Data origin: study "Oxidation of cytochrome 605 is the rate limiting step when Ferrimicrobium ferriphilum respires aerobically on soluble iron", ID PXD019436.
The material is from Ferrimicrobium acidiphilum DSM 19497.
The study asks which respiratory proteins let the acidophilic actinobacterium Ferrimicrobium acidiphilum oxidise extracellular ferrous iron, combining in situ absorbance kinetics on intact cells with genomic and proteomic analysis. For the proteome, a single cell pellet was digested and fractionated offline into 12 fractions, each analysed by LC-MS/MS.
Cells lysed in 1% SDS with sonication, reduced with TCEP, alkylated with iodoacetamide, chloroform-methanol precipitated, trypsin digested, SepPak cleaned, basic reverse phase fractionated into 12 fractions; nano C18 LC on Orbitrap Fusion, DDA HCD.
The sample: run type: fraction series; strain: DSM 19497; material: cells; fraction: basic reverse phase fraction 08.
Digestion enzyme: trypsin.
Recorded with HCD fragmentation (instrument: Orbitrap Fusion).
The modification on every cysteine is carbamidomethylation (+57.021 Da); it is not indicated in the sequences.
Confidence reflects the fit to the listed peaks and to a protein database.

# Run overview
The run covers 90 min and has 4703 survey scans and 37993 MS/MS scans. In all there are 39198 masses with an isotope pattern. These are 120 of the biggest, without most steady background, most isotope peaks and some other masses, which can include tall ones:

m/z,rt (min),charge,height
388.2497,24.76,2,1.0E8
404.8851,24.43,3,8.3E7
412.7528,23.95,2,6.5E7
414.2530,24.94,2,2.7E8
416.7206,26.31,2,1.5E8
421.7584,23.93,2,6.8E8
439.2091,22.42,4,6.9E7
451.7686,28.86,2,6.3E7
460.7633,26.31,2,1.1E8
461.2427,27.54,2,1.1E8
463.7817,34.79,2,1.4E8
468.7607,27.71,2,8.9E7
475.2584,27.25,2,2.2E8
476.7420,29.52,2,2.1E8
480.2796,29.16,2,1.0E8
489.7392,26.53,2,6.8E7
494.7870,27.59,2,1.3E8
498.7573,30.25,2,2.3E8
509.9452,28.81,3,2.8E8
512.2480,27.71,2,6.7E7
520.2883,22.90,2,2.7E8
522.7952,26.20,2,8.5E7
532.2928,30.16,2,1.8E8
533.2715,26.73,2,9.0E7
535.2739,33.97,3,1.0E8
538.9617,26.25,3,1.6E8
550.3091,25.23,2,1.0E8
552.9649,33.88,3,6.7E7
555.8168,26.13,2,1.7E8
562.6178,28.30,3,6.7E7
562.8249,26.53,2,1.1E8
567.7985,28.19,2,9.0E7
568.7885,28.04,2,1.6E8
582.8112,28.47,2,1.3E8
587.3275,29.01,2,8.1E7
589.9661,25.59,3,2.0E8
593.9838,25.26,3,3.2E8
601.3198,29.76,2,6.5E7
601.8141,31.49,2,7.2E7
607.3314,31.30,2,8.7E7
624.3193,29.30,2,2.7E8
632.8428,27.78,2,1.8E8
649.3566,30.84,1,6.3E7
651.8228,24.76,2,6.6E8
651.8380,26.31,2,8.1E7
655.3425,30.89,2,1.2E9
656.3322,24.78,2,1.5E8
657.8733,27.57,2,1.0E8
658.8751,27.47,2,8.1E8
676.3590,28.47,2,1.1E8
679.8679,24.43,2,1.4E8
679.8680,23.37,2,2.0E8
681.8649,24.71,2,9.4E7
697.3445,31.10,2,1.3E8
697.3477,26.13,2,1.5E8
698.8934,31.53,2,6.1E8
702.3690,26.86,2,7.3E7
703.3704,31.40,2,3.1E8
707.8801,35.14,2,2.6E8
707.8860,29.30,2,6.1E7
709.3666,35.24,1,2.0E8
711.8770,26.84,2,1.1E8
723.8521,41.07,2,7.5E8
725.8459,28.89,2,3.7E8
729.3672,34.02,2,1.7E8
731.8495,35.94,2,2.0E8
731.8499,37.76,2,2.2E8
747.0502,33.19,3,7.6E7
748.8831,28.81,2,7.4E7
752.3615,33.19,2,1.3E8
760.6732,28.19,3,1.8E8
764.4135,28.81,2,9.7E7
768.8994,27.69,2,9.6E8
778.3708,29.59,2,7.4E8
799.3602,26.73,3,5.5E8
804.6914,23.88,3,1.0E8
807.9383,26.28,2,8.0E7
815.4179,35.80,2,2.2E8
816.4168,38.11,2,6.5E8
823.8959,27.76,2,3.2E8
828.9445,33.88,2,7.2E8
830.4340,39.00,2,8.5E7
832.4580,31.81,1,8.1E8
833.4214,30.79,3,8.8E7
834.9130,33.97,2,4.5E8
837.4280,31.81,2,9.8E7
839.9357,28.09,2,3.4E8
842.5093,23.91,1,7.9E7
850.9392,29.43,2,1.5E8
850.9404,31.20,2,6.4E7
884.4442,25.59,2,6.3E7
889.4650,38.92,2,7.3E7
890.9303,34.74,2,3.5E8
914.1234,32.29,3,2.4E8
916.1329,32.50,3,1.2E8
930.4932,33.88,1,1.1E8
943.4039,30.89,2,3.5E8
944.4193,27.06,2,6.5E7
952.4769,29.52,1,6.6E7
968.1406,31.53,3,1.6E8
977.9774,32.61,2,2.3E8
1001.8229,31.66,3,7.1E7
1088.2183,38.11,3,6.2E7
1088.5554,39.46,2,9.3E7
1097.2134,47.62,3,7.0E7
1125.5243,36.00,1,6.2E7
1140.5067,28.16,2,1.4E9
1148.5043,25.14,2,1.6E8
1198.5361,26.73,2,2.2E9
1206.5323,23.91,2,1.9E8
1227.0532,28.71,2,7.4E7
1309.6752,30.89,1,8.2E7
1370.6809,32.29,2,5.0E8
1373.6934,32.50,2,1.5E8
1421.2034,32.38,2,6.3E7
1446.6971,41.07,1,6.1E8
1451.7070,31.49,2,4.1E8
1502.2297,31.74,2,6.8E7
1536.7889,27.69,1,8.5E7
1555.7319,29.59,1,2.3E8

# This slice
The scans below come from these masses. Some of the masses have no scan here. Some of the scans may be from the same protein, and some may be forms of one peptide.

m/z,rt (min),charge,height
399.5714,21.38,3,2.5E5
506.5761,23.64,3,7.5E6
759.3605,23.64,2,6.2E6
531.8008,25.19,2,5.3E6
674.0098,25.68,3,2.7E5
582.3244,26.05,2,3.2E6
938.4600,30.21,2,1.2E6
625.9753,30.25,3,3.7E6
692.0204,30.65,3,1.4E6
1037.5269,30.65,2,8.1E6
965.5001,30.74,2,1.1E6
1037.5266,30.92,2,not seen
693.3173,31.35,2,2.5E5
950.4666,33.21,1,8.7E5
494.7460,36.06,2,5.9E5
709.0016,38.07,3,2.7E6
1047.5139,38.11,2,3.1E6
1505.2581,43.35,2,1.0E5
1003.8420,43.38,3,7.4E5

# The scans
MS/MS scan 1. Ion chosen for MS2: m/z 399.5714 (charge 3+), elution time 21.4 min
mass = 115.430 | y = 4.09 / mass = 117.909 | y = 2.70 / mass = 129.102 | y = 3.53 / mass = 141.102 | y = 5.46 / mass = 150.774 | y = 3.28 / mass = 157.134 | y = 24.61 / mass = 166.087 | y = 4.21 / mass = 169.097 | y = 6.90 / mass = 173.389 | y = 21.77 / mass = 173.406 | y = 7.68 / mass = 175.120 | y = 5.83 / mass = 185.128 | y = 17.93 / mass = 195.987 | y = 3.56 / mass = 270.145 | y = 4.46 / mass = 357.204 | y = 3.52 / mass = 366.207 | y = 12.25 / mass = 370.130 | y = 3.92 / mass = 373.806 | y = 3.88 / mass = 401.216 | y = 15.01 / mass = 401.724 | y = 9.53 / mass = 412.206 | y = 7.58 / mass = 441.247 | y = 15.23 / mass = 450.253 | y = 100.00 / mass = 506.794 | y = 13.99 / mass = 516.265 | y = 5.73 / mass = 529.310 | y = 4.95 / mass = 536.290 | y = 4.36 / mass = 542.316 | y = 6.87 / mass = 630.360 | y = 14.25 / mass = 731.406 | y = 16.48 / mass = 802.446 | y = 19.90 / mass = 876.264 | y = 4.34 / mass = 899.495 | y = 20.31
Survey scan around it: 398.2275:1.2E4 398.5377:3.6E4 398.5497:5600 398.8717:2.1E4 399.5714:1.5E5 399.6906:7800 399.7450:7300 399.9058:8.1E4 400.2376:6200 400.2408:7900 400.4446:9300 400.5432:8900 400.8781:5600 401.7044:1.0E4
Suggested sequence: IALPATTKPER - high, 99%
Source protein: Type I restriction enzyme EcoKI subunit R (FEAC_19760, A0A0D8FT05)
Ions assigned:
450.253	y8 2+
157.134	a2
899.495	y8
802.446	y7
185.128	b2
731.406	y6
441.247	y8-H2O 2+
401.216	y3
630.360	y5
506.794	y9 2+
366.207	y6 2+
401.724	y7 2+
169.097	internal PA
542.316	y10 2+
175.120	y1
141.102	internal PA-CO
529.310	y4
270.145	internal PAT
357.204	y6-H2O 2+

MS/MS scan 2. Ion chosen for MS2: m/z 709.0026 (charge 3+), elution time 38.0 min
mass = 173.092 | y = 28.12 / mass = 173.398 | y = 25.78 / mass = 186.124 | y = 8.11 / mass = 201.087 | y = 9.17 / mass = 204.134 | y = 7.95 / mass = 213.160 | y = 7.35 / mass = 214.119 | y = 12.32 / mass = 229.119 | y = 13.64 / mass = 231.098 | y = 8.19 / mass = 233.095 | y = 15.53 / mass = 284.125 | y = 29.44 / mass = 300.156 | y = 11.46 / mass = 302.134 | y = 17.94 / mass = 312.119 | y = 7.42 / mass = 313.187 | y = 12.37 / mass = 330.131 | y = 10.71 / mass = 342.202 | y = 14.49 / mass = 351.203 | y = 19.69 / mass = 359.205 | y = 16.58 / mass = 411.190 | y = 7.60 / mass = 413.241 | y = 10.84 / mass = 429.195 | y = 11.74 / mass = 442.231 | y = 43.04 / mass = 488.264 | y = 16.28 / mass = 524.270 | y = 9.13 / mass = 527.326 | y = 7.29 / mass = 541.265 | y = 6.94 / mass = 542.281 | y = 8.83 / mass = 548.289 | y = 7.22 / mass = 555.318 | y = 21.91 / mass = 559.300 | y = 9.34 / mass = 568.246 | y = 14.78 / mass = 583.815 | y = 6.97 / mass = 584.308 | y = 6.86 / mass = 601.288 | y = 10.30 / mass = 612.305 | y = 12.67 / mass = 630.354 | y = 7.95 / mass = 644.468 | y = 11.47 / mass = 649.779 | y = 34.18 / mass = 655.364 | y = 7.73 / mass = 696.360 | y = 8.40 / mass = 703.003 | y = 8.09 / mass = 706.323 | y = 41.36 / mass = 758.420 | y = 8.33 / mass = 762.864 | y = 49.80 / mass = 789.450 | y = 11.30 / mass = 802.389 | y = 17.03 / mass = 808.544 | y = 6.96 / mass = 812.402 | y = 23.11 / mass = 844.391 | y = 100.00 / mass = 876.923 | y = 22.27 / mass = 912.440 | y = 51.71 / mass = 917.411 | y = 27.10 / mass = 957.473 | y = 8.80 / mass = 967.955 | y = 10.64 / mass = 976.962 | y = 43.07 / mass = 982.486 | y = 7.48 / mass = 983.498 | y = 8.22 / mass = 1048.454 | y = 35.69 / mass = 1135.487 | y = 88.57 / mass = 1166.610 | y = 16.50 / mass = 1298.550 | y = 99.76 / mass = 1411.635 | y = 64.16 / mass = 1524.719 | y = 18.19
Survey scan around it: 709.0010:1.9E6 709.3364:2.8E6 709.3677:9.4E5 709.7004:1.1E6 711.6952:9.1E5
Suggested sequence: ATEAEVILYSMDNEAHFGK - high, 99%
Source protein: Type I restriction enzyme EcoKI subunit R (FEAC_19760, A0A0D8FT05)
Ions assigned:
1298.550	y11
1135.487	y10
1411.635	y12
912.440	y16 2+
762.864	y13 2+
976.962	y17 2+
706.323	y12 2+
1048.454	y9
649.779	y11 2+
284.125	b3-H2O
173.092	b2
917.411	y8
812.402	y14 2+
876.923	y15 2+
351.203	y3
1524.719	y13
302.134	b3
802.389	y7
488.264	y4
568.246	y10 2+
342.202	internal EVI
229.119	internal EV
300.156	internal AEV
413.241	internal AEVI
330.131	internal EAE
967.955	y17-H2O 2+
601.288	b6
559.300	y5
201.087	internal EA
542.281	y5-NH3
696.360	b7-H2O
231.098	internal TE
186.124	y2-H2O
703.003	p-H2O 3+
204.134	y2
312.119	internal EAE-H2O
213.160	internal VI

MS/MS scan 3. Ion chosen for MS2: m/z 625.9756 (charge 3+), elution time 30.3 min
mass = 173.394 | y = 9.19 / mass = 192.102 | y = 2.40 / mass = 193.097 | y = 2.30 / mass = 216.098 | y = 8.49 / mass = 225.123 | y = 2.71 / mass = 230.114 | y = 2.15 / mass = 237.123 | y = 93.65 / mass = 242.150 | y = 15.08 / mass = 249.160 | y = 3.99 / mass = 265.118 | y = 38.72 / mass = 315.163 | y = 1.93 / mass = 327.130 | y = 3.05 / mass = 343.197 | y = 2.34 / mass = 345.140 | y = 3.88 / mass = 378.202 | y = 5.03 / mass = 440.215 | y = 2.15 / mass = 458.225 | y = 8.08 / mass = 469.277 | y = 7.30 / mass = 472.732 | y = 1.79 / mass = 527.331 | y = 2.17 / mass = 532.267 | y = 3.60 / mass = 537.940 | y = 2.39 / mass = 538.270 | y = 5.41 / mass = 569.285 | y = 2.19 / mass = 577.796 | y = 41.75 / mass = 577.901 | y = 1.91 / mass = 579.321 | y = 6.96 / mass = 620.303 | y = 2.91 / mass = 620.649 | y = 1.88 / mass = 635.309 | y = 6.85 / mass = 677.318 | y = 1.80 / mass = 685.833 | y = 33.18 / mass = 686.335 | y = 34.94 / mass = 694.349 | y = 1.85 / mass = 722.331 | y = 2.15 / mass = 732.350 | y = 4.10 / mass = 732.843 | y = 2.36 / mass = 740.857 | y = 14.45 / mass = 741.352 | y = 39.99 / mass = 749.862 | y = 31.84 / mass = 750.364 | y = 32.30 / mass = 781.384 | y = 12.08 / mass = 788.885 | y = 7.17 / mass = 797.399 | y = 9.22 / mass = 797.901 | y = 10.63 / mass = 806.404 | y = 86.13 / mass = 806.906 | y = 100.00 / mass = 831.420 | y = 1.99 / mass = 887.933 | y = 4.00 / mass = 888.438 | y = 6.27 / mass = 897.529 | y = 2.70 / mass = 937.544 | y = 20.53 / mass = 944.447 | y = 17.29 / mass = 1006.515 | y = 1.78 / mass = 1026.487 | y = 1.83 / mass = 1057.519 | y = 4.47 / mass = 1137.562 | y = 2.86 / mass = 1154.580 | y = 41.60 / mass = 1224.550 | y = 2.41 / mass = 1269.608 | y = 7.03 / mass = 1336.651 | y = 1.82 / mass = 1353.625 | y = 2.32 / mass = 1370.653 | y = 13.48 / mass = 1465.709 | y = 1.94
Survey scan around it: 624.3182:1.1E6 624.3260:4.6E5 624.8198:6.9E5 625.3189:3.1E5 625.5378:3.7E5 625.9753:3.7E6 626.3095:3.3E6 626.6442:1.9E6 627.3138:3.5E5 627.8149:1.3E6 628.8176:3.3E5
Suggested sequence: TYLQTDPLYSDRFEK - high, 99%
Source protein: Type I restriction enzyme EcoKI subunit R (FEAC_19760, A0A0D8FT05)
Ions assigned:
806.906	y13 2+ iso1
237.123	a2
806.404	y13 2+
577.796	y9 2+
1154.580	y9
741.352	y12-NH3 2+
265.118	b2
686.335	y11 2+ iso1
685.833	y11 2+
750.364	y12 2+ iso1
749.862	y12 2+
944.447	y7
242.150	internal LQ
740.857	y12-H2O 2+
1370.653	y11
781.384	y6
797.901	y13-NH3 2+
797.399	y13-H2O 2+
458.225	internal LQTD
1269.608	y10
579.321	y4
635.309	y10 2+
888.438	y14 2+ iso1
378.202	b3
1057.519	y8
887.933	y14 2+
345.140	internal QTD
327.130	internal QTD-H2O
620.303	p-NH3 3+
1137.562	y9-NH3
537.940	y13 3+
343.197	internal LQT
1353.625	y11-NH3
569.285	y9-NH3 2+
722.331	b6
230.114	internal QT
694.349	y5
677.318	y5-NH3
472.732	y7 2+

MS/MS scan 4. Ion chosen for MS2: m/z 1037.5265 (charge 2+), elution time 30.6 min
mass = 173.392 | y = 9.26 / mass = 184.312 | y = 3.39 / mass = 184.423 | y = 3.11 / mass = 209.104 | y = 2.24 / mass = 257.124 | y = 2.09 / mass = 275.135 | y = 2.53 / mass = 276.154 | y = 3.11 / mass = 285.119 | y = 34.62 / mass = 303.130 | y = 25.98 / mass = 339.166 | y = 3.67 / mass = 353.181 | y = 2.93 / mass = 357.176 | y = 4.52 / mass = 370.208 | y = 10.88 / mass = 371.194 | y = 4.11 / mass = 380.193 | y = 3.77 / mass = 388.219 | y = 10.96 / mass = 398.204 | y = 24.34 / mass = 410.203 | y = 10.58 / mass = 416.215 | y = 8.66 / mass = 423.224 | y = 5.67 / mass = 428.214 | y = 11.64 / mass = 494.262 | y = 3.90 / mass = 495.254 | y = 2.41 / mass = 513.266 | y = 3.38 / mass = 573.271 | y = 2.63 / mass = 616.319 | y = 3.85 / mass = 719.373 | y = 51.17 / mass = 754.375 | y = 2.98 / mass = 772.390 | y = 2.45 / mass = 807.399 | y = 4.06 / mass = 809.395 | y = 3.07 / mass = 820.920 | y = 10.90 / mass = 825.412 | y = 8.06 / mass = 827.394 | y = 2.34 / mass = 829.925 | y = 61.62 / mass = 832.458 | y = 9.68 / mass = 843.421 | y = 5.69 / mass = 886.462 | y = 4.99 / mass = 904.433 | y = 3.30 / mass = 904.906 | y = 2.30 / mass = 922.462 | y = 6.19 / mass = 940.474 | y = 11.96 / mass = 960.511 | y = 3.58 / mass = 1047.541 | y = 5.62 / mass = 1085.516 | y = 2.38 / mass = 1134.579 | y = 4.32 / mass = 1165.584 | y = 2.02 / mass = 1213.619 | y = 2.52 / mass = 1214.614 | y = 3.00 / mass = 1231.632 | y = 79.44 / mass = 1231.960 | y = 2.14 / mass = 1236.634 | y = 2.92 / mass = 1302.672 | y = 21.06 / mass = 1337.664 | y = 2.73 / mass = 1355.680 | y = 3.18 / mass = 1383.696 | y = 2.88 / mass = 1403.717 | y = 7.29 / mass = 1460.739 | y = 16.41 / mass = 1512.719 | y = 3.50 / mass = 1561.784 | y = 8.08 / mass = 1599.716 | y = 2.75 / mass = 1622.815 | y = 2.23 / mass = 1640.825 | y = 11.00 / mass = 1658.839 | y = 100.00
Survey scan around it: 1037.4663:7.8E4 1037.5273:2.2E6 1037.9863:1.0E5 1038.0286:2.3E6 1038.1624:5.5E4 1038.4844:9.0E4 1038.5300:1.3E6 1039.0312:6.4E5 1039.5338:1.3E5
Suggested sequence: SGGTIPTGTAPSSQLPQAFEK - high, 99%
Source protein: Pseudomonalisin (pcp3, A0A0D8FWC4)
Ions assigned:
1658.839	y16
1231.632	y11
829.925	y16 2+
719.373	y6
285.119	b4-H2O
303.130	b4
398.204	b5-H2O
1302.672	y12
1460.739	y14
940.474	b11
428.214	internal PTGTA
1640.825	y16-H2O
388.219	a5
820.920	y16-H2O 2+
832.458	y7
416.215	b5
1561.784	y15
825.412	b10-H2O
1403.717	y13
922.462	b11-H2O
843.421	b10
423.224	y3
1047.541	y9
886.462	y17 2+
357.176	internal PTGT
1134.579	y10
494.262	y4
616.319	y11 2+
960.511	y8
513.266	b6
1355.680	b15
276.154	y2
1214.614	y11-NH3
754.375	b9-H2O
1337.664	b15-H2O
573.271	internal PQAFE
275.135	a4
1213.619	y11-H2O
772.390	b9
495.254	b6-H2O

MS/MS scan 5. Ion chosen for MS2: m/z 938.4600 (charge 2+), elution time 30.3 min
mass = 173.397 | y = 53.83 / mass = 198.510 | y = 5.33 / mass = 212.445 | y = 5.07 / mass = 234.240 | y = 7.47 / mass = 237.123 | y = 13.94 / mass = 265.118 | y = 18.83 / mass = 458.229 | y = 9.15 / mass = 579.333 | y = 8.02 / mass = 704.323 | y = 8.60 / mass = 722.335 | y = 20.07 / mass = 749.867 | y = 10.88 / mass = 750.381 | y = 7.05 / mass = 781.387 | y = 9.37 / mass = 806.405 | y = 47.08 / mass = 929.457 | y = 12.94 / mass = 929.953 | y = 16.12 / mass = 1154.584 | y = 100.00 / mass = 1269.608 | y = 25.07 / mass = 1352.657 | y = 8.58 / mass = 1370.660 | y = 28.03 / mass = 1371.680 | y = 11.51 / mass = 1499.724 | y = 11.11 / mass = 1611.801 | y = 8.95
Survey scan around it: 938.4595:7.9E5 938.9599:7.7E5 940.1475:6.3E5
The same neutral mass as scan 3, in a different charge state and at about the same time. Recurring here: that scan's b6, y4, y6, y9, y10, y11, y12 2+ and y13 2+.
Suggested sequence: TYLQTDPLYSDRFEK - high, 99%
Source protein: Type I restriction enzyme EcoKI subunit R (FEAC_19760, A0A0D8FT05)
Ions assigned:
1154.584	y9
806.405	y13 2+
1370.660	y11
1269.608	y10
722.335	b6
265.118	b2
929.953	p-NH3 2+
237.123	a2
929.457	p-H2O 2+
749.867	y12 2+
781.387	y6
1611.801	y13
704.323	b6-H2O
1352.657	y11-H2O
579.333	y4

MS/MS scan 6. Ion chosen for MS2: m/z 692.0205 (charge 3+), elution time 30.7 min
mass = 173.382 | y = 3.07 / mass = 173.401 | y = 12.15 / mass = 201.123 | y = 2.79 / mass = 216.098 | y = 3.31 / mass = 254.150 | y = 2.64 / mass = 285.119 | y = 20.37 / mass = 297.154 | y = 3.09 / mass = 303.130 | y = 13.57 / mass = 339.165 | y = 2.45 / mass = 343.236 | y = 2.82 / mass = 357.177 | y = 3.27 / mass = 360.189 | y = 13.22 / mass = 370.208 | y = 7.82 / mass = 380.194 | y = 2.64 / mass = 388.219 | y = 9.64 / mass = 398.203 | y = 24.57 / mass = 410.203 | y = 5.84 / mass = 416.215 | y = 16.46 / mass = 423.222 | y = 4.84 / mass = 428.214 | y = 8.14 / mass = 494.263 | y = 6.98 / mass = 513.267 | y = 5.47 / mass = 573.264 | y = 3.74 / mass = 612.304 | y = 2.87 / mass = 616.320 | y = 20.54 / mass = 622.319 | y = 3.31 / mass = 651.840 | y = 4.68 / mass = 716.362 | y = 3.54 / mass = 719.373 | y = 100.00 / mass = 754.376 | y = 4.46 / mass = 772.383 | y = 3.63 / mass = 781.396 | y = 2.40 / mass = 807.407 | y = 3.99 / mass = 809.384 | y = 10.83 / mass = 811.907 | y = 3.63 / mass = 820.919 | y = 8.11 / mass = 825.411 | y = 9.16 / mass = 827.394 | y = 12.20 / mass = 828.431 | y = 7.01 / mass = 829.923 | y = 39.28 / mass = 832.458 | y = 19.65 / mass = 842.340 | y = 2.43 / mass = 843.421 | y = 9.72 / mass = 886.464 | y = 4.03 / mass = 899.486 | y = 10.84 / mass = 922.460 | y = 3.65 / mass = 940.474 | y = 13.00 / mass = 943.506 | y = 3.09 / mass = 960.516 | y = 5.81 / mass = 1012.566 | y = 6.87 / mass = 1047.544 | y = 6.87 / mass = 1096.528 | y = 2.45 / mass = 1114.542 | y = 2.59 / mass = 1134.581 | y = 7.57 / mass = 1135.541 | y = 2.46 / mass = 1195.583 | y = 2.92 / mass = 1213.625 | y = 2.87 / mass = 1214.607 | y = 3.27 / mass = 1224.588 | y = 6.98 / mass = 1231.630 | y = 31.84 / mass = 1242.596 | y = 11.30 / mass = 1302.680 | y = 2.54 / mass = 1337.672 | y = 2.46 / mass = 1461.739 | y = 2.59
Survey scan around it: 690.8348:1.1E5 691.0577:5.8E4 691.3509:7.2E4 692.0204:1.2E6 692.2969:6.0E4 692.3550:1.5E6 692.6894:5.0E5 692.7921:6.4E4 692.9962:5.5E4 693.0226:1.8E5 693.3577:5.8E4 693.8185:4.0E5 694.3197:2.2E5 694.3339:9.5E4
Same neutral mass as scan 4, in a different charge state and at about the same time. Recurring here: scan 4's y8, y9, y10, y11, y11 2+, y12, y16 2+ and y17 2+.
Suggested sequence: SGGTIPTGTAPSSQLPQAFEK - high, 99%
Source protein: Pseudomonalisin (pcp3, A0A0D8FWC4)
Ions assigned:
719.373	y6
829.923	y16 2+
1231.630	y11
398.203	b5-H2O
616.320	y11 2+
285.119	b4-H2O
832.458	y7
416.215	b5
303.130	b4
360.189	y6 2+
940.474	b11
1242.596	b14
843.421	b10
388.219	a5
825.411	b10-H2O
428.214	internal PTGTA
820.919	y16-H2O 2+
1134.581	y10
1224.588	b14-H2O
494.263	y4
1047.544	y9
960.516	y8
513.267	b6
423.222	y3
651.840	y12 2+
754.376	b9-H2O
886.464	y17 2+
573.264	internal PQAFE
922.460	b11-H2O
772.383	b9
216.098	internal SQ
622.319	y5
1214.607	y11-NH3
357.177	internal PTGT
297.154	internal PQA
1213.625	y11-H2O
1114.542	b13
1302.680	y12
1337.672	b15-H2O
1096.528	b13-H2O
781.396	y15 2+

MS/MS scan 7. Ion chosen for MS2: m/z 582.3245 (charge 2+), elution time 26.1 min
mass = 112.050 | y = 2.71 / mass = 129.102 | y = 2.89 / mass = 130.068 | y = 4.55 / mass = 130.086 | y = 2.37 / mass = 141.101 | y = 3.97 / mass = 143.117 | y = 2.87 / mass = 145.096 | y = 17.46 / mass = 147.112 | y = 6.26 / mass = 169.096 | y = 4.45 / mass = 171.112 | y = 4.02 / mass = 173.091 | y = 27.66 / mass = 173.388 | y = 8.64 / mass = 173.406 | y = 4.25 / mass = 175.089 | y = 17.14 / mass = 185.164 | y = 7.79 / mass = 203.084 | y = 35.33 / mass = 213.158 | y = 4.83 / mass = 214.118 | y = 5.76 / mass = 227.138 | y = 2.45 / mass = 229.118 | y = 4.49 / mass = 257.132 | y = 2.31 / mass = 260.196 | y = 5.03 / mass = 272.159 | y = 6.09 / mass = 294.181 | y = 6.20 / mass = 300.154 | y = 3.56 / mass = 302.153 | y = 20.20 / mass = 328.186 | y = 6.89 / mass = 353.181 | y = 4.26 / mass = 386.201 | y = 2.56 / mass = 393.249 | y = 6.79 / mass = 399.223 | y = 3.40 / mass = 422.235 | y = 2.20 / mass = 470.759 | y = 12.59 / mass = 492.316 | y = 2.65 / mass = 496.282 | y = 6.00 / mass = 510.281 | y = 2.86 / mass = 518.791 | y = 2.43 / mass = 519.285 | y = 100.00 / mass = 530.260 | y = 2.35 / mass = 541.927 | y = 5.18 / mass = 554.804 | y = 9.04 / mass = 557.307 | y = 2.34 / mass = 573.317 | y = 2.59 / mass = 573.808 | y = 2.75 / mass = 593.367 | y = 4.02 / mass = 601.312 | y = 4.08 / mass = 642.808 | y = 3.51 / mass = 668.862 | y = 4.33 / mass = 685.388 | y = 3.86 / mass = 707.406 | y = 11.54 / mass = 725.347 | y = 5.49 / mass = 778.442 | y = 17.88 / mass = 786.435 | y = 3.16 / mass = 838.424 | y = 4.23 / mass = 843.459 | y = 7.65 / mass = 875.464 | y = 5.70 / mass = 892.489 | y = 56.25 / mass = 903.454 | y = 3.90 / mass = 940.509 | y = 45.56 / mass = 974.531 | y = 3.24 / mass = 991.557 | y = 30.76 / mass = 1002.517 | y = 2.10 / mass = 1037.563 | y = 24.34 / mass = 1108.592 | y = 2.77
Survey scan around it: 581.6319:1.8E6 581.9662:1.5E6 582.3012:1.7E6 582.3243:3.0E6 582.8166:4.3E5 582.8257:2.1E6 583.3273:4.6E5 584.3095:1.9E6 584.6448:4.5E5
Suggested sequence: TAVNANTVVFK - high, 99%
Source protein: Bacterial extracellular solute-binding protein (FEAC_09250, A0A0D8FVB3)
Ions assigned:
892.489	y8
991.557	y9
173.091	b2
778.442	y7
145.096	a2
707.406	y6
393.249	y3
147.112	y1
294.181	y2
272.159	b3
496.282	y9 2+
875.464	y8-NH3
593.367	y5
974.531	y9-NH3
129.102	y1-H2O
573.808	p-NH3 2+
492.316	y4
573.317	p-H2O 2+
386.201	b4
130.086	y1-NH3

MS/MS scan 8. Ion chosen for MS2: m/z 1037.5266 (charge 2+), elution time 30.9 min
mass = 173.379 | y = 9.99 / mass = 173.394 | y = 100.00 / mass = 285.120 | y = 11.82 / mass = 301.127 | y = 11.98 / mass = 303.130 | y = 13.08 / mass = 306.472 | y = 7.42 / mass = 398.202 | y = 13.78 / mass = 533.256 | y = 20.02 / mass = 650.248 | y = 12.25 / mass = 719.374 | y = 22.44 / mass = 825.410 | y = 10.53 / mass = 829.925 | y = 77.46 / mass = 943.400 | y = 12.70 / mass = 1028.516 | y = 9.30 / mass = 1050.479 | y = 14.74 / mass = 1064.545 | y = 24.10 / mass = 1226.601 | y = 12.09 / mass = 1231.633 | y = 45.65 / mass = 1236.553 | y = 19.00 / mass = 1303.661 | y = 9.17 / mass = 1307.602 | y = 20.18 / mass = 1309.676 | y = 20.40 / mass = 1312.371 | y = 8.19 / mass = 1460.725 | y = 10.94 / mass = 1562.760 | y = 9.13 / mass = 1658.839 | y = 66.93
The same precursor as scan 4 and at about the same time. Recurring here: scan 4's b4, y6, y11, y14, y16 and y16 2+.
Suggested sequence: SGGTIPTGTAPSSQLPQAFEK - fairly high, 90%
Source protein: Pseudomonalisin (pcp3, A0A0D8FWC4)
Ions assigned:
829.925	y16 2+
1658.839	y16
1231.633	y11
719.374	y6
398.202	b5-H2O
303.130	b4
285.120	b4-H2O
1460.725	y14
825.410	b10-H2O
1028.516	p-H2O 2+

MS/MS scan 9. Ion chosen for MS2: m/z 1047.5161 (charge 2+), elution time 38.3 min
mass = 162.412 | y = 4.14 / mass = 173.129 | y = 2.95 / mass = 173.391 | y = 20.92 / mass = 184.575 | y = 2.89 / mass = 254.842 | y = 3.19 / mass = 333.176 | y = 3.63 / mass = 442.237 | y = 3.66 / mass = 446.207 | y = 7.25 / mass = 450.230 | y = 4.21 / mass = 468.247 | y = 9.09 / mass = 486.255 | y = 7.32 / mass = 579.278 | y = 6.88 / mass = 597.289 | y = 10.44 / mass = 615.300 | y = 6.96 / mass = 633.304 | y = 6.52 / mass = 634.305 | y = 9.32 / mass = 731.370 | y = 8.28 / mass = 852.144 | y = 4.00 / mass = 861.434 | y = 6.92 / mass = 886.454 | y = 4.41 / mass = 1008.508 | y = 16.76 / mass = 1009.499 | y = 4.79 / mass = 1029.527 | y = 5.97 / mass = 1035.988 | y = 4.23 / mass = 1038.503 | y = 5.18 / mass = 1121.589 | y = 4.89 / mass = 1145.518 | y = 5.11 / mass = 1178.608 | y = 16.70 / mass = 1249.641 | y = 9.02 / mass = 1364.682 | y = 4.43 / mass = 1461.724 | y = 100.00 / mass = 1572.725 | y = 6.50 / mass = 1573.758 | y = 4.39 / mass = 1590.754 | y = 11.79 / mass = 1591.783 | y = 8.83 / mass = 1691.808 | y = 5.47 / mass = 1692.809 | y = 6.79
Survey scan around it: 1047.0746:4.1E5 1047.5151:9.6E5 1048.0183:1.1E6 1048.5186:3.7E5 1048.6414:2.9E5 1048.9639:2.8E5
Suggested sequence: SLTTTEPDAGIFNIDSN[+0.9840]GLK - fairly high, 95%
Source protein: Type I restriction enzyme EcoKI subunit R (FEAC_19760, A0A0D8FT05)
Ions assigned:
1461.724	y14
1008.508	y9
1178.608	y11
1590.754	y15
634.305	y6
1249.641	y12
731.370	y14 2+
486.255	b5-H2O
615.300	b6-H2O
861.434	y8
1692.809	y16 iso1
633.304	b6
1572.725	y15-H2O
1691.808	y16
1038.503	p-H2O 2+
1121.589	y10
1364.682	y13
1573.758	y15-NH3
173.129	a2

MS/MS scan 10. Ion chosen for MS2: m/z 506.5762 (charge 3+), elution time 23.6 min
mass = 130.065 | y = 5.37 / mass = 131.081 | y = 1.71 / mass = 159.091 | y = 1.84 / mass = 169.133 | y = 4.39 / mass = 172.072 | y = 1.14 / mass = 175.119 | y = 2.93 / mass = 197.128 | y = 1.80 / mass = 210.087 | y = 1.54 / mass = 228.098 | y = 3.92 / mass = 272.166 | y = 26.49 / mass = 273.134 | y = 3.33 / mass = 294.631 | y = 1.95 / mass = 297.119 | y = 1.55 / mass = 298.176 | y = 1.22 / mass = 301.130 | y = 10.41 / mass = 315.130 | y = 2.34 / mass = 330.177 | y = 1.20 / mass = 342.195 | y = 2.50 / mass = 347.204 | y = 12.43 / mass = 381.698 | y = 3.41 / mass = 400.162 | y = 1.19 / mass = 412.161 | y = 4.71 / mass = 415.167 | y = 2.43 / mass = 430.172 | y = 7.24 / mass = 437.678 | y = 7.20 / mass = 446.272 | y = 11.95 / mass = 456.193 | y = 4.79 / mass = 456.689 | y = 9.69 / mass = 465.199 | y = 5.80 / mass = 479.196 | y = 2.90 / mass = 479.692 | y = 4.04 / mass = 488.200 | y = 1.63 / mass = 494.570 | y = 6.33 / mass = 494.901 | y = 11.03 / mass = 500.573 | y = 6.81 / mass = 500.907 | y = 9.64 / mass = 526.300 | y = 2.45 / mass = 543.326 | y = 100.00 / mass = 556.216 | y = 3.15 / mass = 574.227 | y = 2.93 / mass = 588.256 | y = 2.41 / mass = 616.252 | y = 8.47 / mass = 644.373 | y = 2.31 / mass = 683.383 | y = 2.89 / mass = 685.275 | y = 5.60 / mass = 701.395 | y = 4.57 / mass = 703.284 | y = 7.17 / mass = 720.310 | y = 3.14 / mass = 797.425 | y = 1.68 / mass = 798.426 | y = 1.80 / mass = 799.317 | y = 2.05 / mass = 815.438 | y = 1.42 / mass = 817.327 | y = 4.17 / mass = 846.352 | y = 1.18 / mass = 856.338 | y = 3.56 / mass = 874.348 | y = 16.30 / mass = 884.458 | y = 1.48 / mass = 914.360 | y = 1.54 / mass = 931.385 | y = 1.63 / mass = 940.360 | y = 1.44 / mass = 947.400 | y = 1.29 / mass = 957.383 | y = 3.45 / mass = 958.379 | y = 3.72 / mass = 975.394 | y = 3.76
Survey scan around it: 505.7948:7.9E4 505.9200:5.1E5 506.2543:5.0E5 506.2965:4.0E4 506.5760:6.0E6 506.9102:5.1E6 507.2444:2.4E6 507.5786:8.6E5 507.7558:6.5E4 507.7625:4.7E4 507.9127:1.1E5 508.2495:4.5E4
Suggested sequence: HYEWSNGTPVTAR - high, 99%
Source protein: Bacterial extracellular solute-binding protein (FEAC_09250, A0A0D8FVB3)
Ions assigned:
543.326	y5
272.166	y5 2+
874.348	b7
347.204	y3
446.272	y4
301.130	b2
500.907	p-H2O 3+ iso1
616.252	b4
430.172	b3
437.678	b7 2+
703.284	b5
500.573	p-H2O 3+
685.275	b5-H2O
412.161	b3-H2O
701.395	y7
169.133	internal PV-CO
817.327	b6
479.692	b8-NH3 2+
975.394	b8
958.379	b8-H2O iso1
856.338	b7-H2O
957.383	b8-H2O
273.134	a2
175.119	y1
479.196	b8-H2O 2+
683.383	y7-H2O
342.195	y7-H2O 2+
526.300	y5-NH3
588.256	a4
644.373	y6
799.317	b6-H2O
159.091	imm W
197.128	internal PV
797.425	y8-H2O
488.200	b8 2+
884.458	y9-H2O
815.438	y8
947.400	a8
298.176	internal TPV
330.177	y3-NH3
400.162	b6-H2O 2+
846.352	a7
172.072	internal NG

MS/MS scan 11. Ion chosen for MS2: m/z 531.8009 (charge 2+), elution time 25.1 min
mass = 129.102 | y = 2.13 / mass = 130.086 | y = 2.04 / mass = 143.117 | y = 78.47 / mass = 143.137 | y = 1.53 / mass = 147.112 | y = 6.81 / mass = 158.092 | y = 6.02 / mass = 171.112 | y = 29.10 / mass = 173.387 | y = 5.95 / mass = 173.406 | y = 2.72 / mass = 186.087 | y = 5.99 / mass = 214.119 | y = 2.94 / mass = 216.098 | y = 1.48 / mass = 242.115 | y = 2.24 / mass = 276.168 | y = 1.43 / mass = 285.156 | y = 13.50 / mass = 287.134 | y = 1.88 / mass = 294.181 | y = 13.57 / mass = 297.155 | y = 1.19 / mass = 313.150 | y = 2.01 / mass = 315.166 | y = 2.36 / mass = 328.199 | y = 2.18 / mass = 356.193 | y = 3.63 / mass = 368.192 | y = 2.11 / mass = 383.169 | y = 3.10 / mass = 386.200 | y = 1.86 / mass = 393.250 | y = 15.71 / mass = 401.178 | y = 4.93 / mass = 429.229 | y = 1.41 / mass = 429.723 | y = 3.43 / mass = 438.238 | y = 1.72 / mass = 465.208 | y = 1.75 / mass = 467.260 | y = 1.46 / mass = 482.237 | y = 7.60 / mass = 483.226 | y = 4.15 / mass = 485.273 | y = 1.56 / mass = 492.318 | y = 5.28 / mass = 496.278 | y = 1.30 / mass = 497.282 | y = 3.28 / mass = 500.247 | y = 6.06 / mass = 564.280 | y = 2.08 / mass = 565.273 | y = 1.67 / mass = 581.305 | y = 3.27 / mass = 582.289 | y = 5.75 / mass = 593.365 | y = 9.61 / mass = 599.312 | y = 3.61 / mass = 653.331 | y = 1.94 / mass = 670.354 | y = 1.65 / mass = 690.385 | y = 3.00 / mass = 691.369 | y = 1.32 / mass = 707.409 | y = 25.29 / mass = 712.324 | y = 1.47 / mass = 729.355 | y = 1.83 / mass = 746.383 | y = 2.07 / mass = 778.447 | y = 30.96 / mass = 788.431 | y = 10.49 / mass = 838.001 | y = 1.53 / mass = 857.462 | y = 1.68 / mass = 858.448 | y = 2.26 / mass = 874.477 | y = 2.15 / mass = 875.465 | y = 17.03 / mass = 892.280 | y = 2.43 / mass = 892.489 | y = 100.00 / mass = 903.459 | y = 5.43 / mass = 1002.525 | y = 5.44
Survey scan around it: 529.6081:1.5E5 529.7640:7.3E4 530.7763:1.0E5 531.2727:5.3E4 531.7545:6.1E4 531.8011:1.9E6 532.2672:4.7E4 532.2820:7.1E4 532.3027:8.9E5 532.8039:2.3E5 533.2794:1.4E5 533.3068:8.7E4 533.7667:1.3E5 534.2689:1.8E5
Relative to scan 7, the neutral mass is about 101.05 Da lighter. Shared peaks include scan 7's y2, y3, y4, y5, y6, y7, y8 and y9 2+. Moved by the same mass: scan 7's b3 to 171.112 (b2 here), b4 to 285.156 (b3 here).
Suggested sequence: AVNANTVVFK - high, 99%
Source protein: Bacterial extracellular solute-binding protein (FEAC_09250, A0A0D8FVB3)
Ions assigned:
892.489	y8
143.117	a2
778.447	y7
171.112	b2
707.409	y6
875.465	y8-NH3
393.250	y3
294.181	y2
285.156	b3
593.365	y5
147.112	y1
158.092	internal NA-CO
186.087	internal NA
492.318	y4
401.178	internal NANT
356.193	b4
690.385	y6-NH3
214.119	internal VN
315.166	internal NTV
328.199	a4
874.477	y8-H2O
129.102	y1-H2O
130.086	y1-NH3
653.331	b7-NH3
287.134	internal ANT
438.238	y8-NH3 2+
670.354	b7
216.098	internal NT
276.168	y2-H2O
496.278	y9 2+
297.155	internal NTV-H2O

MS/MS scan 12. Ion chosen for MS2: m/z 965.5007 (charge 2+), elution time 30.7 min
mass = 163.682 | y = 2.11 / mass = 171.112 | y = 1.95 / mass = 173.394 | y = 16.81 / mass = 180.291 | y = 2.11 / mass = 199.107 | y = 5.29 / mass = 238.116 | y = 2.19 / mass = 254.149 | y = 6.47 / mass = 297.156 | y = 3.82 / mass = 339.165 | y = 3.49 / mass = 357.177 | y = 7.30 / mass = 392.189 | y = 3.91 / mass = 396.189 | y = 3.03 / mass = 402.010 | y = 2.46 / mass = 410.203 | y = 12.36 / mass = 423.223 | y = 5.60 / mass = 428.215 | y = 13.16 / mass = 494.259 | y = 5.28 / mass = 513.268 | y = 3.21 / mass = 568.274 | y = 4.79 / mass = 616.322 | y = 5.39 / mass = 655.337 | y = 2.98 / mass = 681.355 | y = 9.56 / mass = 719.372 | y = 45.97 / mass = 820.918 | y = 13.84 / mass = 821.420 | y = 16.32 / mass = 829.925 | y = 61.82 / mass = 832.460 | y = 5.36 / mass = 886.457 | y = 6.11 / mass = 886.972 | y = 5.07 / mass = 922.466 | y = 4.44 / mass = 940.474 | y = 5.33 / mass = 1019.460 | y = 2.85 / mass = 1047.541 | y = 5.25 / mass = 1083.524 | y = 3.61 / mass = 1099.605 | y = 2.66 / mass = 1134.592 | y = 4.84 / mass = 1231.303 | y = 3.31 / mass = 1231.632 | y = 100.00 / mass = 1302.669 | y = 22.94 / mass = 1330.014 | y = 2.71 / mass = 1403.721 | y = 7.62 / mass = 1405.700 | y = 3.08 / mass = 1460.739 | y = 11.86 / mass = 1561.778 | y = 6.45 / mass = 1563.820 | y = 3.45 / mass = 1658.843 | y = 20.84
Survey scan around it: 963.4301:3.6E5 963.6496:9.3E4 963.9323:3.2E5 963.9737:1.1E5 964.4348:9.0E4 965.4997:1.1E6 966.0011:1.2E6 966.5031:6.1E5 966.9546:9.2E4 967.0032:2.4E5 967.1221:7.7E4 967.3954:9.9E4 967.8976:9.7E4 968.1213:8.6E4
Compared with scan 4, the neutral mass is about 144.05 Da lighter. Recurring here: that scan's y11 2+, y12, y13, y14, y15, y16, y16 2+ and y17 2+.
Suggested sequence: GTIPTGTAPSSQLPQAFEK - high, 99%
Source protein: Pseudomonalisin (pcp3, A0A0D8FWC4)
Ions assigned:
1231.632	y11
829.925	y16 2+
719.372	y6
1302.669	y12
1658.843	y16
821.420	y16-NH3 2+
820.918	y16-H2O 2+
428.215	internal PTGTA
1460.739	y14
681.355	b8-H2O
1403.721	y13
357.177	internal PTGT
254.149	b3-H2O
1561.778	y15
886.457	y17 2+
423.223	y3
616.322	y11 2+
832.460	y7
199.107	internal PT
494.259	y4
1047.541	y9
1134.592	y10
297.156	internal PQA
513.268	internal PSSQL
171.112	internal PT-CO

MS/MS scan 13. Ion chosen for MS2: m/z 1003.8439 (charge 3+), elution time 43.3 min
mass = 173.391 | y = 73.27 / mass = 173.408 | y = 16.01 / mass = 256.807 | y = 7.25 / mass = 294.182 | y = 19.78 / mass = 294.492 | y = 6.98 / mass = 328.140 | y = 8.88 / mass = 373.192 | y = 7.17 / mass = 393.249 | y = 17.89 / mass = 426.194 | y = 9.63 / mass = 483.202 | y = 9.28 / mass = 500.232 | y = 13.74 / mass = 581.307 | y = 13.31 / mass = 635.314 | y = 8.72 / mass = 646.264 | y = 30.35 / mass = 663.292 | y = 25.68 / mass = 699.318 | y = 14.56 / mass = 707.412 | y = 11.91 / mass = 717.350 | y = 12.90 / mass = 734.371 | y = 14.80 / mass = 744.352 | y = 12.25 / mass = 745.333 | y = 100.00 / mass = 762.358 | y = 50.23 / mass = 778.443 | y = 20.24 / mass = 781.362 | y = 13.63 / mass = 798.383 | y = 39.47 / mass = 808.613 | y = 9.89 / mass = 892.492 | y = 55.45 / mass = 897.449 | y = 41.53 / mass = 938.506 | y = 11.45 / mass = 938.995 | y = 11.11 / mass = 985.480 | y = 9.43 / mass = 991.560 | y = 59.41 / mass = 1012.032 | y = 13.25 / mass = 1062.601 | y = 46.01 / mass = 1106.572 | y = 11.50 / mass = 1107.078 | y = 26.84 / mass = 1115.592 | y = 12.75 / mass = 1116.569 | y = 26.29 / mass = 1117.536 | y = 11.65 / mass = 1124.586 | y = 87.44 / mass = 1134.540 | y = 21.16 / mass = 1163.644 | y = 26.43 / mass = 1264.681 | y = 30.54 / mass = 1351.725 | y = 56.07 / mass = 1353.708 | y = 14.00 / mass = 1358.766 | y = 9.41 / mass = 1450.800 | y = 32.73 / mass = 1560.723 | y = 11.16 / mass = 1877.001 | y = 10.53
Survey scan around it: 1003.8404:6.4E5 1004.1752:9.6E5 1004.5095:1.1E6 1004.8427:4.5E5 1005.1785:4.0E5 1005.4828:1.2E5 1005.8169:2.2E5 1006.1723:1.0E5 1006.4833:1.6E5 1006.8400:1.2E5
Compared with scan 7, this peptide measures about 1845.88 Da heavier. The peaks in common include scan 7's y2, y3, y6, y7, y8 and y9.
Suggested sequence: ANWGAYVPGAFPDNVVSTTAVNANTVVFK - high, 99%
Source protein: Bacterial extracellular solute-binding protein (FEAC_09250, A0A0D8FVB3)
Ions assigned:
745.333	b7-NH3
1124.586	y22 2+
991.560	y9
1351.725	y13
892.492	y8
762.358	b7
1062.601	y10
1450.800	y14
1264.681	y12
646.264	b6-NH3
1163.644	y11
663.292	b6
1134.540	b11
778.443	y7
294.182	y2
393.249	y3
500.232	b5
1012.032	y19 2+
1115.592	y22-H2O 2+
744.352	b7-H2O
707.412	y6
938.506	y18 2+
483.202	b5-NH3

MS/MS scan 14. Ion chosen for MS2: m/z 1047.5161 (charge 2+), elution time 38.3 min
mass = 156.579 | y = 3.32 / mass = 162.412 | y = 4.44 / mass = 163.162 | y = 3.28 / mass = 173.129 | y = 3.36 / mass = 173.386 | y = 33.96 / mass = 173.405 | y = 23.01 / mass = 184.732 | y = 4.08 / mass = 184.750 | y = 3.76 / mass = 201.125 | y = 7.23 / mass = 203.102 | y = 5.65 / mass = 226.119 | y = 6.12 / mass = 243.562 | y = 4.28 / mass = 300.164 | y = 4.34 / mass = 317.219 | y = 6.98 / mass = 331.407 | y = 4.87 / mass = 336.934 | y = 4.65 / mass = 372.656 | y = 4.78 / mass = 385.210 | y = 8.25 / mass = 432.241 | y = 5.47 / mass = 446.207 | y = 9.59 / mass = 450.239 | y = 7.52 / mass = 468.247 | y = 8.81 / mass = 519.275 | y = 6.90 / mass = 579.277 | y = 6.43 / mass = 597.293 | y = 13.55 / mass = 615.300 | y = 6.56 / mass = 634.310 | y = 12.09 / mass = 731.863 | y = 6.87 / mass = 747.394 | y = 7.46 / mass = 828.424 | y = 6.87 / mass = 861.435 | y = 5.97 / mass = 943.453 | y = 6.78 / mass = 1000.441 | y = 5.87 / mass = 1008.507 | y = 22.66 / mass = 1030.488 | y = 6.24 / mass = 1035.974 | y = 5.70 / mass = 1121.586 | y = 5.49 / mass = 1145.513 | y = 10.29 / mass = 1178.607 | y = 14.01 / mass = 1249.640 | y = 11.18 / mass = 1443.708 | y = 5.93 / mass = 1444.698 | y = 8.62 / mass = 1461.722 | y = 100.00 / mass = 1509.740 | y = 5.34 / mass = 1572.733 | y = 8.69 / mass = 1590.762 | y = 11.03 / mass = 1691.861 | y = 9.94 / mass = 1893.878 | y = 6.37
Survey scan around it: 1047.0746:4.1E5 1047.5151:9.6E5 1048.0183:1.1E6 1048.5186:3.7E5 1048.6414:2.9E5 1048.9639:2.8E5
The same precursor as scan 9 and at about the same time. The peaks in common include that scan's y6, y8, y9, y10, y11, y12, y14 and y15.
Suggested sequence: SLTTTEPDAGIFNIDSN[+0.9840]GLK - high, 98%
Source protein: Type I restriction enzyme EcoKI subunit R (FEAC_19760, A0A0D8FT05)
Ions assigned:
1461.722	y14
1008.507	y9
1178.607	y11
634.310	y6
1249.640	y12
1590.762	y15
1572.733	y15-H2O
1444.698	y14-NH3
385.210	b4-H2O
747.394	y7
201.125	b2
317.219	y3
519.275	y5
615.300	b6-H2O
1893.878	y18
861.435	y8
1443.708	b14-NH3
203.102	internal TT
1121.586	y10
432.241	y4
173.129	a2

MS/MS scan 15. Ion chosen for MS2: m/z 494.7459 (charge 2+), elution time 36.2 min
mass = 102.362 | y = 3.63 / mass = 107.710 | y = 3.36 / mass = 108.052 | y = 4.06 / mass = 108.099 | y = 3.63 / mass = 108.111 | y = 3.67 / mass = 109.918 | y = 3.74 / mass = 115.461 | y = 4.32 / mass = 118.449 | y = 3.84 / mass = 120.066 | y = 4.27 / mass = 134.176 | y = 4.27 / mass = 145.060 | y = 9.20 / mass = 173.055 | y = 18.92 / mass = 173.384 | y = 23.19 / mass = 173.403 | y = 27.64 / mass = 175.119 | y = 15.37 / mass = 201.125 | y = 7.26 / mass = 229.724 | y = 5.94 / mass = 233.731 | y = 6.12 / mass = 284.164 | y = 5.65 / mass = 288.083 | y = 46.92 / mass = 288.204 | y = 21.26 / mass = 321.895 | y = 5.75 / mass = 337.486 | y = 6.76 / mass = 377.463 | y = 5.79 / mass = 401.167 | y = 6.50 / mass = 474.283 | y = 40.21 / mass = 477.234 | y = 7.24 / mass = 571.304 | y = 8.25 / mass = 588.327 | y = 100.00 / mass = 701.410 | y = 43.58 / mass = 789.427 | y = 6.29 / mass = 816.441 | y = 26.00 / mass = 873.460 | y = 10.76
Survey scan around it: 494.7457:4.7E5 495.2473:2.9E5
Suggested sequence: N[+0.9840]GDLNWLR - high, 99%
Source protein: Type I restriction enzyme EcoKI subunit R (FEAC_19760, A0A0D8FT05)
Ions assigned:
588.327	y4
288.083	b3
701.410	y5
474.283	y3
816.441	y6
288.204	y2
173.055	b2
175.119	y1
873.460	y7
145.060	a2
571.304	y4-NH3
401.167	b4

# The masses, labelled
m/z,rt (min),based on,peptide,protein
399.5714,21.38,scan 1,IALPATTKPER,Type I restriction enzyme EcoKI subunit R (A0A0D8FT05)
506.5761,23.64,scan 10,HYEWSNGTPVTAR,Bacterial extracellular solute-binding protein (A0A0D8FVB3)
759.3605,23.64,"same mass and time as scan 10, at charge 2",HYEWSNGTPVTAR,Bacterial extracellular solute-binding protein (A0A0D8FVB3)
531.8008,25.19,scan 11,AVNANTVVFK,Bacterial extracellular solute-binding protein (A0A0D8FVB3)
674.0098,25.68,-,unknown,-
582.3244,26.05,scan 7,TAVNANTVVFK,Bacterial extracellular solute-binding protein (A0A0D8FVB3)
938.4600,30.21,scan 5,TYLQTDPLYSDRFEK,Type I restriction enzyme EcoKI subunit R (A0A0D8FT05)
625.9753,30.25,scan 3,TYLQTDPLYSDRFEK,Type I restriction enzyme EcoKI subunit R (A0A0D8FT05)
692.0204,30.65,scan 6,SGGTIPTGTAPSSQLPQAFEK,pcp3
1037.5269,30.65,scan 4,SGGTIPTGTAPSSQLPQAFEK,pcp3
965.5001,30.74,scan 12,GTIPTGTAPSSQLPQAFEK,pcp3
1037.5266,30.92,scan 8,SGGTIPTGTAPSSQLPQAFEK,pcp3
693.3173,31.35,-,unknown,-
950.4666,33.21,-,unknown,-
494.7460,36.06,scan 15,N[+0.9840]GDLNWLR,Type I restriction enzyme EcoKI subunit R (A0A0D8FT05)
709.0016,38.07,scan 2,ATEAEVILYSMDNEAHFGK,Type I restriction enzyme EcoKI subunit R (A0A0D8FT05)
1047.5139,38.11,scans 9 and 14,SLTTTEPDAGIFNIDSN[+0.9840]GLK,Type I restriction enzyme EcoKI subunit R (A0A0D8FT05)
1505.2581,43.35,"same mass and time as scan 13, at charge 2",ANWGAYVPGAFPDNVVSTTAVNANTVVFK,Bacterial extracellular solute-binding protein (A0A0D8FVB3)
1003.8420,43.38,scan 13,ANWGAYVPGAFPDNVVSTTAVNANTVVFK,Bacterial extracellular solute-binding protein (A0A0D8FVB3)

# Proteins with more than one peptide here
- Scans 1, 2, 3, 5, 9, 14 and 15: 5 peptides of Type I restriction enzyme EcoKI subunit R (FEAC_19760, A0A0D8FT05). These scans cover residues 30-44, 263-273, 374-392, 526-533 and 1186-1205 of its 1589 residues.
- Scans 4, 6, 8 and 12: 2 peptides of Pseudomonalisin (pcp3, A0A0D8FWC4). These scans cover residues 222-242 of its 703 residues.
- Scans 7, 10, 11 and 13: 4 peptides of Bacterial extracellular solute-binding protein (FEAC_09250, A0A0D8FVB3). These scans cover residues 118-130 and 144-172 of its 612 residues.